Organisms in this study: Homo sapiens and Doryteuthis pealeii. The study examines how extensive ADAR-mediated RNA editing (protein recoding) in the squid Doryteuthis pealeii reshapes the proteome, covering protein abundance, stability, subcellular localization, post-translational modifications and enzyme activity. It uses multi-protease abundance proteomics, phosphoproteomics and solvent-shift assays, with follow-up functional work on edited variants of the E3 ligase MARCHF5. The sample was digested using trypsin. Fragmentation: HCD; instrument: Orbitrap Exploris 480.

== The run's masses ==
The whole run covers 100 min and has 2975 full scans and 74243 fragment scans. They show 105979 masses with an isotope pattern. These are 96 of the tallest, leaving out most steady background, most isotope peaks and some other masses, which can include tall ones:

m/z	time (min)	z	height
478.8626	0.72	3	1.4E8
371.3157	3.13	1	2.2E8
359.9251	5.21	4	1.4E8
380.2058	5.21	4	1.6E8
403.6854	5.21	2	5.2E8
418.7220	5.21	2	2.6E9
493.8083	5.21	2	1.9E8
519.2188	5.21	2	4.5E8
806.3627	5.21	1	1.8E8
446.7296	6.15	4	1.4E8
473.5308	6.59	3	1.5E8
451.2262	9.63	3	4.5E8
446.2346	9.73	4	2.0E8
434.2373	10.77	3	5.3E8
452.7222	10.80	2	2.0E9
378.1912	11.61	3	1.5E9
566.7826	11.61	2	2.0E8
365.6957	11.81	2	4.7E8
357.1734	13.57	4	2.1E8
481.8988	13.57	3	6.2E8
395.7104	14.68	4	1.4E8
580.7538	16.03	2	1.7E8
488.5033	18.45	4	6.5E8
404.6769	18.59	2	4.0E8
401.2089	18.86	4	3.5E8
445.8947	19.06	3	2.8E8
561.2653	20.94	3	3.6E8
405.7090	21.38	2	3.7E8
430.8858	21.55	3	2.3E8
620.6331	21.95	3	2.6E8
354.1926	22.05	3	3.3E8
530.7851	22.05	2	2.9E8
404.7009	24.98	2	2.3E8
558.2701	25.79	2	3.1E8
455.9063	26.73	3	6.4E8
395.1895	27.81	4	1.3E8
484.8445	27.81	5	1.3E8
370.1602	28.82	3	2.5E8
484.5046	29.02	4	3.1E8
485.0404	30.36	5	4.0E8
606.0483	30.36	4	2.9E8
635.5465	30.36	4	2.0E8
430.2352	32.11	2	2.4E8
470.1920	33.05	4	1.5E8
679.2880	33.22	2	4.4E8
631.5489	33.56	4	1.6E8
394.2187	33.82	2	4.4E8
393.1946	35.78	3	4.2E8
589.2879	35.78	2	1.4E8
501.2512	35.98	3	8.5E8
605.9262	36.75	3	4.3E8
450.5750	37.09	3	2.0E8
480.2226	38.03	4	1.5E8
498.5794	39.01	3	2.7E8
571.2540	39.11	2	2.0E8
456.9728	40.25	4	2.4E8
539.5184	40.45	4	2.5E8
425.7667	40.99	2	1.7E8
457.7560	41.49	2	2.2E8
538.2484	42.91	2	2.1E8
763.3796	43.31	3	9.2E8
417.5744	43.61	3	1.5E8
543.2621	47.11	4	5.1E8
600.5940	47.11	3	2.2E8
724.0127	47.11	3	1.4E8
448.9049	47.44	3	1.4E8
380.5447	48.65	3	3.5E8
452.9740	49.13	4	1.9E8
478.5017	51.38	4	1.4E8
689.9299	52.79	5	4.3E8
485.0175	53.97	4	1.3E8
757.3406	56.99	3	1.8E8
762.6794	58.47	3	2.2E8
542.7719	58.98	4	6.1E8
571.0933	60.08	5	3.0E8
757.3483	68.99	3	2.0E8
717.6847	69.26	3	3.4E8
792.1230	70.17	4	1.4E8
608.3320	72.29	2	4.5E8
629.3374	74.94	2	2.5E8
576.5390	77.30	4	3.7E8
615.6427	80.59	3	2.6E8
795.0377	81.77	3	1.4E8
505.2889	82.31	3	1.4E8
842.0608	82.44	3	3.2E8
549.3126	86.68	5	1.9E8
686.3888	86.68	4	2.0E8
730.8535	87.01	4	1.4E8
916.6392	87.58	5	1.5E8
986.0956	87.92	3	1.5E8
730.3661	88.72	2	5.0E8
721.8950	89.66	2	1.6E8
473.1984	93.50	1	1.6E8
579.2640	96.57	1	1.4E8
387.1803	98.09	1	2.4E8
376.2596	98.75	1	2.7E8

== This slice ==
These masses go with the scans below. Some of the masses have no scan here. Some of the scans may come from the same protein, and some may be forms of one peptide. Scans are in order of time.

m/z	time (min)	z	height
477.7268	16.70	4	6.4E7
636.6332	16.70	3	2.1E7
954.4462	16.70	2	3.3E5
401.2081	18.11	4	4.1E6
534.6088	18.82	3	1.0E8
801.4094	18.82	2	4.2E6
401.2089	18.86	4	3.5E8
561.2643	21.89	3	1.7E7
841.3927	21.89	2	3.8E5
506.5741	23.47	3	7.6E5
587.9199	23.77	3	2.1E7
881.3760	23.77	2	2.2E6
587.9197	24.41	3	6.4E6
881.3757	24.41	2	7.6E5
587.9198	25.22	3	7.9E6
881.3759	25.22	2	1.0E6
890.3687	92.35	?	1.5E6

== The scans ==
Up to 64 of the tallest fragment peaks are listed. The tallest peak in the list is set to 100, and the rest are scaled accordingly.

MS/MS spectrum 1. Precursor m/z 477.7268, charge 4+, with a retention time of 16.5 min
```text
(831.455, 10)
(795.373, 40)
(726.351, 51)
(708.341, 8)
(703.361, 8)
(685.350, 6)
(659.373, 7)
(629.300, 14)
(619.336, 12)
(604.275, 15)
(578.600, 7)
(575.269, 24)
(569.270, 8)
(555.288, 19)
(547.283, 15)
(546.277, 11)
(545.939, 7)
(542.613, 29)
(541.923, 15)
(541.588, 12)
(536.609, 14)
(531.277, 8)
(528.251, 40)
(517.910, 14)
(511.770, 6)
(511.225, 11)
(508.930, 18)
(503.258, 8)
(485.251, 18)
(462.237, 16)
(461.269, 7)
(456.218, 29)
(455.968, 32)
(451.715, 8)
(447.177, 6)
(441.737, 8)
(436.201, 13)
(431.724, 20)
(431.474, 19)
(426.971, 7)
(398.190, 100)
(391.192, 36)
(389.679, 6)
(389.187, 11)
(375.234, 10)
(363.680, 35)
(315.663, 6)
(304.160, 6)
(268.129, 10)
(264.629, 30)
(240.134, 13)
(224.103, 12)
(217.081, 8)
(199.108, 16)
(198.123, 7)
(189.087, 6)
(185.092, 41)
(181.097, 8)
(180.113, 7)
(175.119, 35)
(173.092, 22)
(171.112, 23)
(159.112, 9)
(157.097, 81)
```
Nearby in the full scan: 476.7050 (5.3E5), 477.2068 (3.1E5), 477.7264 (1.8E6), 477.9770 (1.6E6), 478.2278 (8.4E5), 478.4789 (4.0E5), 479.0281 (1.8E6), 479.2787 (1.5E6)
Sequences that fit:
- SPTASEKSVKS[Phospho]PTHSER, 0.99
Fragment matches:
157.097	a2
171.112	PT-28 internal
173.092	TA internal
175.119	y1
181.097	PT-18 internal
185.092	b2
189.087	SE-28 internal
199.108	PT internal
217.081	SE internal
264.629	y4^2
268.129	b3-18
304.160	y2
363.680	y6^2
391.192	y3
398.190	y7-98^2
447.177	y7^2
455.968	y16^4
456.218	y16^4+i
462.237	y8-98^2
511.225	y8^2
511.770	y9-98^2
517.910	y13^3
528.251	y4
541.588	y14^3
541.923	y14^3+i
555.288	y10-98^2
575.269	y15^3
578.600	b16^3
604.275	y10^2
619.336	y11-98^2
629.300	y5
708.341	y6-18
726.351	y6
795.373	y7-98

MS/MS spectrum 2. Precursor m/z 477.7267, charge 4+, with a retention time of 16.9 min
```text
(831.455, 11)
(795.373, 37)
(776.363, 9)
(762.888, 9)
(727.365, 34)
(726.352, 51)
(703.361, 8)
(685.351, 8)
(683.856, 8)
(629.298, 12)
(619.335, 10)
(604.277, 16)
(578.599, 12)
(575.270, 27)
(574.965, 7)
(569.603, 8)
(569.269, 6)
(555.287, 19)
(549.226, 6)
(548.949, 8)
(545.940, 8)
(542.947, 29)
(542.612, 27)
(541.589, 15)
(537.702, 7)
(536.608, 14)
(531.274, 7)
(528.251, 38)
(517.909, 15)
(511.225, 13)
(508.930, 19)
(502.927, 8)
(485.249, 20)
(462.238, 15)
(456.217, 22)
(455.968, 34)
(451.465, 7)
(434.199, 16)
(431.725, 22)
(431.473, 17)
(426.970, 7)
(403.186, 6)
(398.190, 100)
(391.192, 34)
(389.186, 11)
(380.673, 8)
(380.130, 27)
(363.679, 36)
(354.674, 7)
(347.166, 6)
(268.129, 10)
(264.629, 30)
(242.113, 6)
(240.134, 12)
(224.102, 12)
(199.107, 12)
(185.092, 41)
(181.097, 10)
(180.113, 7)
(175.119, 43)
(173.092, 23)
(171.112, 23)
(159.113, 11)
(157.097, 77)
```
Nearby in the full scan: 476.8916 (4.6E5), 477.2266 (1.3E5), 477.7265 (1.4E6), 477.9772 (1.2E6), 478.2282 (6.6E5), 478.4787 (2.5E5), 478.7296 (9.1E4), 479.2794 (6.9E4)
The same precursor as scan 1 and at about the same time. The peaks in common include that scan's y6, y6^2, y8^2, y10^2, y13^3, y14^3, y15^3 and y16^4.
Sequences that fit:
- SPTASEKSVKS[Phospho]PTHSER, 0.99
Fragment matches:
157.097	a2
171.112	PT-28 internal
173.092	TA internal
175.119	y1
181.097	PT-18 internal
185.092	b2
199.107	PT internal
264.629	y4^2
268.129	b3-18
354.674	y6-18^2
363.679	y6^2
391.192	y3
398.190	y7-98^2
403.186	y10^3
455.968	y16^4
456.217	y16^4+i
462.238	y8-98^2
511.225	y8^2
517.909	y13^3
528.251	y4
541.589	y14^3
555.287	y10-98^2
575.270	y15^3
578.599	b16^3
604.277	y10^2
619.335	y11-98^2
629.298	y5
683.856	y12-98^2
726.352	y6
727.365	y13-98^2
762.888	y14-98^2
776.363	y13^2
795.373	y7-98

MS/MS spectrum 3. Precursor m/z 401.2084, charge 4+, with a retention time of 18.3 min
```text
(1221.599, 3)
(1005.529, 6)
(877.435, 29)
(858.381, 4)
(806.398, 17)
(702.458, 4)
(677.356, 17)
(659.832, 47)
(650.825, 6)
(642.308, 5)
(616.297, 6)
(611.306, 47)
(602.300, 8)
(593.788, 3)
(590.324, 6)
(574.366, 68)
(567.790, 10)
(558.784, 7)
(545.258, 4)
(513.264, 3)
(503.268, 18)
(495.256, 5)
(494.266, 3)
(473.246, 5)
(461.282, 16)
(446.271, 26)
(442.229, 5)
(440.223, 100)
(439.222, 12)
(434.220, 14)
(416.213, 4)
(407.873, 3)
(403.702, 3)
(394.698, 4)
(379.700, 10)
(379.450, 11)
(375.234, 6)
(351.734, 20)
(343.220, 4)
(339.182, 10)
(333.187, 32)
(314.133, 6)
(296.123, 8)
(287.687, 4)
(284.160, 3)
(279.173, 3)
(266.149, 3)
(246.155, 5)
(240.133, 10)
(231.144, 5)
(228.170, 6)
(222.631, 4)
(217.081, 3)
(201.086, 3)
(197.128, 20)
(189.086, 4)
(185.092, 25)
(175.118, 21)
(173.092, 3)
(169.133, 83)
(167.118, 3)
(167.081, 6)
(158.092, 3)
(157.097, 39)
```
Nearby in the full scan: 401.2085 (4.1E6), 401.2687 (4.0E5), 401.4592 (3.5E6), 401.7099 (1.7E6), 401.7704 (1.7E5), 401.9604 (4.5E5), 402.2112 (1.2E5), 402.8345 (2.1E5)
Sequences that fit:
- SPVPSEKAESEKSAR, 0.99
Fragment matches:
157.097	a2
158.092	y1-17
167.081	b2-18
169.133	PV-28 internal
173.092	AE-28 internal
175.118	y1
185.092	b2
189.086	SE-28 internal
197.128	PV internal
201.086	AE internal
217.081	SE internal
222.631	y4-17^2
231.144	y4^2
246.155	y2
266.149	b3-18
284.160	b3
296.123	PSE-18 internal
314.133	PSE internal
333.187	y3
339.182	y6^2
379.450	y14^4
379.700	y14^4+i
394.698	y7-18^2
403.702	y7^2
407.873	y11^3
416.213	SEKA internal
439.222	y8^2
440.223	y12^3
442.229	PSEK internal
461.282	y4
473.246	y13^3
494.266	y9-18^2
503.268	y9^2
513.264	PSEKA internal
558.784	y10-18^2
567.790	y10^2
590.324	y5
602.300	y11-18^2
611.306	y11^2
642.308	PSEKAE internal
650.825	y12-18^2
659.832	y12^2
677.356	y6
806.398	y7
877.435	y8
1005.529	y9
1221.599	y11

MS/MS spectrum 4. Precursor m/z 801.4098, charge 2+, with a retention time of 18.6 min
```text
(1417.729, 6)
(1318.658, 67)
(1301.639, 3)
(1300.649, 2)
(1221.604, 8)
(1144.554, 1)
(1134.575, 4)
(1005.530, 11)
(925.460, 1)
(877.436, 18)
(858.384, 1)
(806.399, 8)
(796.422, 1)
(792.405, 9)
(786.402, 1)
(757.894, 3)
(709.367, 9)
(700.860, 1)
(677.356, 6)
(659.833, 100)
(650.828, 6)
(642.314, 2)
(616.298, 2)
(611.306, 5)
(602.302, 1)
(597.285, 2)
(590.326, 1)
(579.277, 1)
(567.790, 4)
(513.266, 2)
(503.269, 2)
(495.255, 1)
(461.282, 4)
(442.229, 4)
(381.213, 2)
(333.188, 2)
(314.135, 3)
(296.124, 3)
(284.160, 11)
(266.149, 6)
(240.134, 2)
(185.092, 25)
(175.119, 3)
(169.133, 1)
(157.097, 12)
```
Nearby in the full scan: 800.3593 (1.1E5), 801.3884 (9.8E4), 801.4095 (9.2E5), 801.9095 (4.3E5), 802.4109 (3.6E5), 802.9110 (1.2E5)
The same neutral mass as scan 3, in a different charge state and at about the same time. The peaks in common include that scan's y7, y8, y9, y9^2, y10^2, y11, y11^2 and y12^2.
Sequences that fit:
- SPVPSEKAESEKSAR, 0.99
Fragment matches:
157.097	a2
175.119	y1
185.092	b2
266.149	b3-18
284.160	b3
296.124	PSE-18 internal
314.135	PSE internal
333.188	y3
381.213	b4
442.229	PSEK internal
461.282	y4
503.269	y9^2
513.266	PSEKA internal
567.790	y10^2
579.277	b6-18
590.326	y5
597.285	b6
602.302	y11-18^2
611.306	y11^2
650.828	y12-18^2
659.833	y12^2
677.356	y6
700.860	y13-17^2
709.367	y13^2
757.894	y14^2
792.405	precursor-18^2
796.422	b8
806.399	y7
877.436	y8
925.460	b9
1005.530	y9
1134.575	y10
1221.604	y11
1300.649	y12-18
1301.639	y12-17
1318.658	y12
1417.729	y13

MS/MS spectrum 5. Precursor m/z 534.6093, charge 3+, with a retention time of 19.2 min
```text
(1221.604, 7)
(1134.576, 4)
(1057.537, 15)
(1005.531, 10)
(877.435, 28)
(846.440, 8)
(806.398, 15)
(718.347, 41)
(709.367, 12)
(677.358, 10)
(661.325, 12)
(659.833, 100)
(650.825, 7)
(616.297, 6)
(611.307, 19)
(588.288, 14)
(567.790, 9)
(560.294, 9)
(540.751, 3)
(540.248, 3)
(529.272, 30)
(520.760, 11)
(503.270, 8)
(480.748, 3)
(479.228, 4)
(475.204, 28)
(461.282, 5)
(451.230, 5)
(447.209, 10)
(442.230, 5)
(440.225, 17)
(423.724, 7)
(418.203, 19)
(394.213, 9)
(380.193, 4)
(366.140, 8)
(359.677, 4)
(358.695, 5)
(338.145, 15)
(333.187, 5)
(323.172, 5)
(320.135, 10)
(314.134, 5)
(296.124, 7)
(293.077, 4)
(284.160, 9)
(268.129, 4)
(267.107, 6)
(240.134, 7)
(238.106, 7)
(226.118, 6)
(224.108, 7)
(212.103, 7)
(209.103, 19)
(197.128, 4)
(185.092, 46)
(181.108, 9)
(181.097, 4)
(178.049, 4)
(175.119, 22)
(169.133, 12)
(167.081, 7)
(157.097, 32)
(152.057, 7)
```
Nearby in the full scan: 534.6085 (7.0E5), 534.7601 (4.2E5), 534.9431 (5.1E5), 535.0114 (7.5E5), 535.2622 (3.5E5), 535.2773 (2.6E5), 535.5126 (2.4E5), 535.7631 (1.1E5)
The same neutral mass as scan 4, in a different charge state. Shared peaks include scan 4's y9, y9^2, y10, y10^2, y11, y11^2, y12^2 and y13^2.
Sequences that fit:
- SPVPSEKAESEKSAR, 0.99
Fragment matches:
157.097	a2
167.081	b2-18
169.133	PV-28 internal
175.119	y1
185.092	b2
197.128	PV internal
284.160	b3
296.124	PSE-18 internal
314.134	PSE internal
333.187	y3
440.225	y12^3
442.230	PSEK internal
461.282	y4
503.270	y9^2
567.790	y10^2
611.307	y11^2
650.825	y12-18^2
659.833	y12^2
677.358	y6
709.367	y13^2
806.398	y7
877.435	y8
1005.531	y9
1134.576	y10
1221.604	y11

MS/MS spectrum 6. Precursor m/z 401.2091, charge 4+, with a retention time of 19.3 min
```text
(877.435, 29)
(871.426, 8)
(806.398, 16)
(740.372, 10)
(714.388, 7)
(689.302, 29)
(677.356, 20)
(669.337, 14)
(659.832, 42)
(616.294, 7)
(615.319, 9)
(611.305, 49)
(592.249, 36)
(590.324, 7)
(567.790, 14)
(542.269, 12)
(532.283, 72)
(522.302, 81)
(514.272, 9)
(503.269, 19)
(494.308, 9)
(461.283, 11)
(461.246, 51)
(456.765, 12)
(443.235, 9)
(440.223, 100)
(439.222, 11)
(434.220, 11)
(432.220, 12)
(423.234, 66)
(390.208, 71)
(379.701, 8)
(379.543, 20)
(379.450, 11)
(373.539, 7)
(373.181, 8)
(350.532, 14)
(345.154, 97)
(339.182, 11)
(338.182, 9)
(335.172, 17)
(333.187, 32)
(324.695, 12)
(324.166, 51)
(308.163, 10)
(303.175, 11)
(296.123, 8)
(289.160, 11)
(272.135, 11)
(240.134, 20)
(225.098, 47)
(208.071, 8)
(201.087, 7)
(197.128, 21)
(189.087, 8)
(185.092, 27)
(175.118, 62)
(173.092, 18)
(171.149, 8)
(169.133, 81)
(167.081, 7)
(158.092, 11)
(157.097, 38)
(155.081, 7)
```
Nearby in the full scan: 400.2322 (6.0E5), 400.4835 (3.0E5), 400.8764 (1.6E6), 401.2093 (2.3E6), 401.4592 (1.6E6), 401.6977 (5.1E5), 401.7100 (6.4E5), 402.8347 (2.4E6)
Same neutral mass as scan 5, in a different charge state and at about the same time. The peaks in common include that scan's y6, y7, y8, y9^2, y10^2, y11^2, y12^2 and y12^3.
Sequences that fit:
- SPVPSEKAESEKSAR, 0.99
Fragment matches:
157.097	a2
158.092	y1-17
167.081	b2-18
175.118	y1
185.092	b2
333.187	y3
339.182	y6^2
379.450	y14^4
379.701	y14^4+i
439.222	y8^2
440.223	y12^3
461.283	y4
503.269	y9^2
567.790	y10^2
590.324	y5
611.305	y11^2
659.832	y12^2
677.356	y6
806.398	y7
877.435	y8

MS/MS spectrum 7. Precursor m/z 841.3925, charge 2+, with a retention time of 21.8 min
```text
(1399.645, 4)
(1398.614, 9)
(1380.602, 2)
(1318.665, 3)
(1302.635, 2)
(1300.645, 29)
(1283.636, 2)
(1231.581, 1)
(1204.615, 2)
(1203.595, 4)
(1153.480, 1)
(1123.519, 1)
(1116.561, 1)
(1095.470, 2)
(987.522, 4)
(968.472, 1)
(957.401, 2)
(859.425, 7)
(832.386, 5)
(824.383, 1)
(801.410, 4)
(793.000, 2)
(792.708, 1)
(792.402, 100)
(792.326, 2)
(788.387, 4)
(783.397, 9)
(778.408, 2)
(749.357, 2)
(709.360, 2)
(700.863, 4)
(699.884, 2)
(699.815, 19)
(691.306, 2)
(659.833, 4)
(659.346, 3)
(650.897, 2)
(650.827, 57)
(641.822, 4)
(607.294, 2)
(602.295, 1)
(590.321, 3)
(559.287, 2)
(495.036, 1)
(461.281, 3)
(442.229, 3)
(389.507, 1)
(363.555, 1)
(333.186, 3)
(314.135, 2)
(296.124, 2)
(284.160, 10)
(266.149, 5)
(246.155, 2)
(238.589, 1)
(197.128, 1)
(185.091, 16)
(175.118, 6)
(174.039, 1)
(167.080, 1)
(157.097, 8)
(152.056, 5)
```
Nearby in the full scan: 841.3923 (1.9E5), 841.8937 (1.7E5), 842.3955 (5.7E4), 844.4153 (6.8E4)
Against scan 6, this peptide measures about 79.96 Da heavier. The peaks in common include that scan's b2, y1, y3, y4 and y5. Shifted by that mass, divided by the ion's charge: scan 6's y8 to 957.401, y12^2 to 699.815.
Sequences that fit:
- SPVPSEKAES[Phospho]EKSAR, 0.99
Fragment matches:
157.097	a2
167.080	b2-18
175.118	y1
185.091	b2
197.128	PV internal
246.155	y2
266.149	b3-18
284.160	b3
296.124	PSE-18 internal
314.135	PSE internal
333.186	y3
442.229	PSEK internal
461.281	y4
590.321	y5
602.295	y11-98^2
650.827	y12-98^2
659.346	y6-98
691.306	y12-17^2
699.815	y12^2
778.408	b8-18
788.387	y7-98
792.402	precursor-98^2
832.386	precursor-18^2
859.425	y8-98
957.401	y8
987.522	y9-98
1116.561	y10-98
1123.519	b11-98
1203.595	y11-98
1300.645	y12-98
1380.602	y12-18
1398.614	y12

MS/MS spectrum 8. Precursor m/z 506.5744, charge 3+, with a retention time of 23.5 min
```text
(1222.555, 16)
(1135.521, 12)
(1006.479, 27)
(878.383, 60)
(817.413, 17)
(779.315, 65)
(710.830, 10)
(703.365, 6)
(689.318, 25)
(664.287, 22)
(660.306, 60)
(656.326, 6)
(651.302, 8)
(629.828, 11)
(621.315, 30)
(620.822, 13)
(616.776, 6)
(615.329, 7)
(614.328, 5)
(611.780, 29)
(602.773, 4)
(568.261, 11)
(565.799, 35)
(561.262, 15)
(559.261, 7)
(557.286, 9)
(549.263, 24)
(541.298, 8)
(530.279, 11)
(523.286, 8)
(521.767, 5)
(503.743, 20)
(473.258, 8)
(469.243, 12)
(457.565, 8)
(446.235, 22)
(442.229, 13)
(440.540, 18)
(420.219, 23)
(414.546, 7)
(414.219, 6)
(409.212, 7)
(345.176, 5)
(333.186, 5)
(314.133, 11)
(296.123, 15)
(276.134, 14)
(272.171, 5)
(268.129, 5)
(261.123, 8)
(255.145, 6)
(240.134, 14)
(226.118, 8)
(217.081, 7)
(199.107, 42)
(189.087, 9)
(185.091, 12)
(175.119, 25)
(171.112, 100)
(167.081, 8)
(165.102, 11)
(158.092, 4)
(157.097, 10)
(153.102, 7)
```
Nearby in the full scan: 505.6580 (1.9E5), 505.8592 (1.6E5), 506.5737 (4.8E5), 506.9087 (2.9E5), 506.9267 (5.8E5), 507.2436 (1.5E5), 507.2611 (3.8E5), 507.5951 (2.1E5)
Sequences that fit:
- PTPSEKVDDESSAR, 0.99
Fragment matches:
157.097	PS-28 internal
158.092	y1-17
167.081	PS-18 internal
171.112	a2
175.119	y1
185.091	PS internal
189.087	SE-28 internal
199.107	b2
217.081	SE internal
296.123	PSE-18 internal
314.133	PSE internal
333.186	y3
345.176	SEK internal
420.219	y4
440.540	y12^3
442.229	PSEK internal
503.743	y9^2
541.298	PSEKV internal
549.263	y5
559.261	y10-18^2
568.261	y10^2
602.773	y11-18^2
611.780	y11^2
651.302	y12-18^2
656.326	PSEKVD internal
660.306	y12^2
664.287	y6
710.830	y13^2
779.315	y7
878.383	y8
1006.479	y9
1135.521	y10
1222.555	y11

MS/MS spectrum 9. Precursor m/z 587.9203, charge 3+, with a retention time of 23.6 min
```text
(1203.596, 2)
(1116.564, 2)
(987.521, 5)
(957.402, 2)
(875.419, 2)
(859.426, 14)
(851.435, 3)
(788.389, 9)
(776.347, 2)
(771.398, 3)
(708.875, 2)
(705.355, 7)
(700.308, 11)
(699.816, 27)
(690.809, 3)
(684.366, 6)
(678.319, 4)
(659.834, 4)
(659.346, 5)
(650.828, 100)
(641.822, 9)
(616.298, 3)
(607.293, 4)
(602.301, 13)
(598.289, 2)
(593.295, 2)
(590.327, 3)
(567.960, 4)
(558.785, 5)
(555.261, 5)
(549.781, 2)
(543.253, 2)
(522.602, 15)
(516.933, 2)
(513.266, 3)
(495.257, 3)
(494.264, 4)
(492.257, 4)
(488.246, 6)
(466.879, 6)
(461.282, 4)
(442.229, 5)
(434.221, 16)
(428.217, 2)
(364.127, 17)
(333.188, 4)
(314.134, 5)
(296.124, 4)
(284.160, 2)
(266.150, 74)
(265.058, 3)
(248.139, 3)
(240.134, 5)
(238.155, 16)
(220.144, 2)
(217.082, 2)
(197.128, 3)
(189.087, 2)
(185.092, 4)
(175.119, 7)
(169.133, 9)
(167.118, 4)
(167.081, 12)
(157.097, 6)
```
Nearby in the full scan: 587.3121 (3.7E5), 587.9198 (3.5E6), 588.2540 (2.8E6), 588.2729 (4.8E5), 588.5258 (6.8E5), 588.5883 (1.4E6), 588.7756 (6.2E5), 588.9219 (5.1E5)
Against scan 7, the neutral mass is about 79.97 Da heavier. The peaks in common include scan 7's y1, y3, y4, y5, y8 and y12^2. Shifted by that mass: scan 7's b2 to 265.058, b3 to 364.127.
Sequences that fit:
- S[Phospho]PVPSEKAES[Phospho]EKSAR, 0.99
Fragment matches:
157.097	PS-28 internal
167.081	b2-98
169.133	PV-28 internal
175.119	y1
185.092	PS internal
189.087	SE-28 internal
197.128	PV internal
217.082	SE internal
265.058	b2
266.150	b3-98
284.160	VPS internal
296.124	PSE-18 internal
314.134	PSE internal
333.188	y3
364.127	b3
442.229	PSEK internal
461.282	y4
466.879	y12^3
494.264	y9-98^2
513.266	PSEKA internal
543.253	y9^2
555.261	precursor-98^3
558.785	y10-98^2
590.327	y5
602.301	y11-98^2
650.828	y12-98^2
659.346	y6-98
690.809	y12-18^2
699.816	y12^2
788.389	y7-98
859.426	y8-98
957.402	y8
987.521	y9-98
1116.564	y10-98
1203.596	y11-98

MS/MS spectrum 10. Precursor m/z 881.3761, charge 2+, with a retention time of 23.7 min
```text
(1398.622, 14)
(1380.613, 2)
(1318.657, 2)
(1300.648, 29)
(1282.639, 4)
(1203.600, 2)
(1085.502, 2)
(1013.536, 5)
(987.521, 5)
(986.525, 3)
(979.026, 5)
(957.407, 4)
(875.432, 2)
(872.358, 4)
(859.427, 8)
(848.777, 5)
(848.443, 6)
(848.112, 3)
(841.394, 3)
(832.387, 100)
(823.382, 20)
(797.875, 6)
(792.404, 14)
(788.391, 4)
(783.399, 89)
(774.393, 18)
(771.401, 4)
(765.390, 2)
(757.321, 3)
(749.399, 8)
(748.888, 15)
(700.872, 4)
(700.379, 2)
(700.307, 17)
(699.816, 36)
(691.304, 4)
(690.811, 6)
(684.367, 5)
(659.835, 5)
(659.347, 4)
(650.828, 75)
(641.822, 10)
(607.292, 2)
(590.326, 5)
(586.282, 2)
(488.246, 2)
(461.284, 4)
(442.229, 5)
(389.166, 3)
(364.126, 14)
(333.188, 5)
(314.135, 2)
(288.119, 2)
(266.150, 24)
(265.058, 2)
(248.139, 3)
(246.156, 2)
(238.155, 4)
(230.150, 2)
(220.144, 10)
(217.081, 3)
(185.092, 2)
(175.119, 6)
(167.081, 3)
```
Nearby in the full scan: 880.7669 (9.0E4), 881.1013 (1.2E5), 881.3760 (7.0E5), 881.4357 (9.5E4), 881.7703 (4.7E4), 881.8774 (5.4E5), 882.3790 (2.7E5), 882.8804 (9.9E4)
Same neutral mass as scan 9, at another charge and at about the same time. The peaks in common include that scan's b2, b3, y1, y3, y4, y5, y8 and y12^2.
Sequences that fit:
- S[Phospho]PVPSEKAES[Phospho]EKSAR, 0.99
Fragment matches:
167.081	b2-98
175.119	y1
185.092	PS internal
217.081	SE internal
246.156	y2
265.058	b2
266.150	b3-98
314.135	PSE internal
333.188	y3
364.126	b3
442.229	PSEK internal
461.284	y4
590.326	y5
650.828	y12-98^2
659.347	y6-98
690.811	y12-18^2
691.304	y12-17^2
699.816	y12^2
748.888	y14-98^2
757.321	y6
788.391	y7-98
797.875	y14^2
832.387	precursor-98^2
859.427	y8-98
957.407	y8
987.521	y9-98
1085.502	y9
1203.600	y11-98
1300.648	y12-98
1380.613	y12-18
1398.622	y12

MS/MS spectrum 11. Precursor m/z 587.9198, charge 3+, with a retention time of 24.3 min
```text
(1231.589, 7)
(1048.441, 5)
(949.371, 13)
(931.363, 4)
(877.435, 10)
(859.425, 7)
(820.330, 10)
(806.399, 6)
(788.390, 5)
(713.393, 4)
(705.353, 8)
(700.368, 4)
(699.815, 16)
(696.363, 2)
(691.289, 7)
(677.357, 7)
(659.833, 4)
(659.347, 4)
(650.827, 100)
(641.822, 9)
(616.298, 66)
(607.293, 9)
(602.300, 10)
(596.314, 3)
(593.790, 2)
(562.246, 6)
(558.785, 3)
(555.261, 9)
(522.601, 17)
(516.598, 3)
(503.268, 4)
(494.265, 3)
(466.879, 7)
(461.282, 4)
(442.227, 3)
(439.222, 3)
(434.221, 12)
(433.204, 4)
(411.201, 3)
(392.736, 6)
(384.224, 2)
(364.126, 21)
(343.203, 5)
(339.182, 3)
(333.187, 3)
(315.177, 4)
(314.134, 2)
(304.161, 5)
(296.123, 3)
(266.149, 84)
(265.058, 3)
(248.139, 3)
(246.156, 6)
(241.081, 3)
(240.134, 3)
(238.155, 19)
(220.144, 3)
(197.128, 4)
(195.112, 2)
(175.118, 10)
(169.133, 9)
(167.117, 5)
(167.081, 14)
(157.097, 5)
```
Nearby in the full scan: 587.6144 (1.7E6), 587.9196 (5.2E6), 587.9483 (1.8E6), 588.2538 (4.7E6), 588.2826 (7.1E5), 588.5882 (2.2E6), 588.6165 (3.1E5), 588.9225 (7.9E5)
Same neutral mass as scan 10, at another charge. A modification may sit on another residue here, which would move the fragments between the two sites. Shared peaks include that scan's b2, b3, y1, y2, y3, y4 and y12^2.
Sequences that fit:
- S[Phospho]PVPS[Phospho]EKAESEKSAR, 0.99
Fragment matches:
167.081	b2-98
169.133	PV-28 internal
175.118	y1
197.128	PV internal
246.156	y2
265.058	b2
266.149	b3-98
315.177	y3-18
333.187	y3
339.182	y6^2
364.126	b3
439.222	y8^2
461.282	y4
466.879	y12^3
494.265	y9-18^2
503.268	y9^2
555.261	precursor-98^3
558.785	y10-18^2
602.300	y11-98^2
650.827	y12-98^2
659.347	y6-18
677.357	y6
699.815	y12^2
700.368	y13-98^2
788.390	y7-18
806.399	y7
859.425	y8-18
877.435	y8

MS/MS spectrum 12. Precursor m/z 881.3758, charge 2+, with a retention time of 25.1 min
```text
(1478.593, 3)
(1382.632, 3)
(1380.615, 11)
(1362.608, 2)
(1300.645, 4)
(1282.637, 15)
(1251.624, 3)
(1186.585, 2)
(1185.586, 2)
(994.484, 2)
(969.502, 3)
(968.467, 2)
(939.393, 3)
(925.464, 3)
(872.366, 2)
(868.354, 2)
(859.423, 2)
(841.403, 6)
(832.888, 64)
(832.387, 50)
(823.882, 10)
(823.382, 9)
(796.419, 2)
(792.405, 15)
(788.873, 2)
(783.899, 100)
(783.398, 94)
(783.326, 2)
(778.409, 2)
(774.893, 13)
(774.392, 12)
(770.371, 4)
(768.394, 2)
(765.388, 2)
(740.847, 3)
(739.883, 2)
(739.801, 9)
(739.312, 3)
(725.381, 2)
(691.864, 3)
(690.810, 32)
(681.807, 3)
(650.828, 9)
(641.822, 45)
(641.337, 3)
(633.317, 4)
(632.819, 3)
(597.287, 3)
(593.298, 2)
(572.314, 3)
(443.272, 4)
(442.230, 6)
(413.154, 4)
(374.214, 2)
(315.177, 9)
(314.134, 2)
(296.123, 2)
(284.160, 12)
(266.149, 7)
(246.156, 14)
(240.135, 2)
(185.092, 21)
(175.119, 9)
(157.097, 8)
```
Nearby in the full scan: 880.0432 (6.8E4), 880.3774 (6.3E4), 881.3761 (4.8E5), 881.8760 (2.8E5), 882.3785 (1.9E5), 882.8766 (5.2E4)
Relative to scan 7, this peptide measures about 79.97 Da heavier. The peaks in common include that scan's b2, b3, y1 and y2. Shifted by that mass, divided by the ion's charge: scan 7's y3 to 413.154, y12 to 1478.593, y12^2 to 739.801.
Sequences that fit:
- SPVPSEKAES[Phospho]EKS[Phospho]AR, 0.99
Fragment matches:
157.097	a2
175.119	y1
185.092	b2
246.156	y2
266.149	b3-18
284.160	b3
296.123	PSE-18 internal
314.134	PSE internal
315.177	y3-98
413.154	y3
442.230	PSEK internal
443.272	y4-98
572.314	y5-98
597.287	b6
690.810	y12-98^2
725.381	b7
739.312	y6-98
739.801	y12^2
778.409	b8-18
788.873	y14-98^2
796.419	b8
832.387	precursor-98^2
832.888	precursor-98^2+i
868.354	y7-98
872.366	precursor-18^2
925.464	b9
939.393	y8-98
994.484	b10-98
1251.624	b12-98
1380.615	y12-98
1478.593	y12

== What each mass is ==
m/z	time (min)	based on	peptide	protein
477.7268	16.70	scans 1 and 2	SPTASEKSVKS[Phospho]PTHSER	NF220
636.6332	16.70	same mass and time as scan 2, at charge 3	SPTASEKSVKS[Phospho]PTHSER	NF220
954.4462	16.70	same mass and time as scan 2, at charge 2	SPTASEKSVKS[Phospho]PTHSER	NF220
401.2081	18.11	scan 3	SPVPSEKAESEKSAR	NF220
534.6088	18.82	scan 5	SPVPSEKAESEKSAR	NF220
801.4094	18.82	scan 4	SPVPSEKAESEKSAR	NF220
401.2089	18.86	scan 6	SPVPSEKAESEKSAR	NF220
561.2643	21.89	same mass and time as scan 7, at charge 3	SPVPSEKAES[Phospho]EKSAR	NF220
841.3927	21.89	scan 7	SPVPSEKAES[Phospho]EKSAR	NF220
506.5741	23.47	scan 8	PTPSEKVDDESSAR	NF220
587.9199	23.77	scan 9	S[Phospho]PVPSEKAES[Phospho]EKSAR	NF220
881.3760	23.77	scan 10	S[Phospho]PVPSEKAES[Phospho]EKSAR	NF220
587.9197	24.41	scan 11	S[Phospho]PVPS[Phospho]EKAESEKSAR	NF220
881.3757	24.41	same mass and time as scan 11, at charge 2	S[Phospho]PVPS[Phospho]EKAESEKSAR	NF220
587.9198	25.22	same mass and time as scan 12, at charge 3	SPVPSEKAES[Phospho]EKS[Phospho]AR	NF220
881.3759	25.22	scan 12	SPVPSEKAES[Phospho]EKS[Phospho]AR	NF220
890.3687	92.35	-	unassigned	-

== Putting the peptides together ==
- Scans 1, 2, 3, 4, 5, 6, 7, 8, 9, 10, 11 and 12: 3 peptides of Neurofilament protein (NF220, Q25388, Doryteuthis pealeii). These scans cover residues 779-795, 859-872 and 921-935 of its 1200 residues.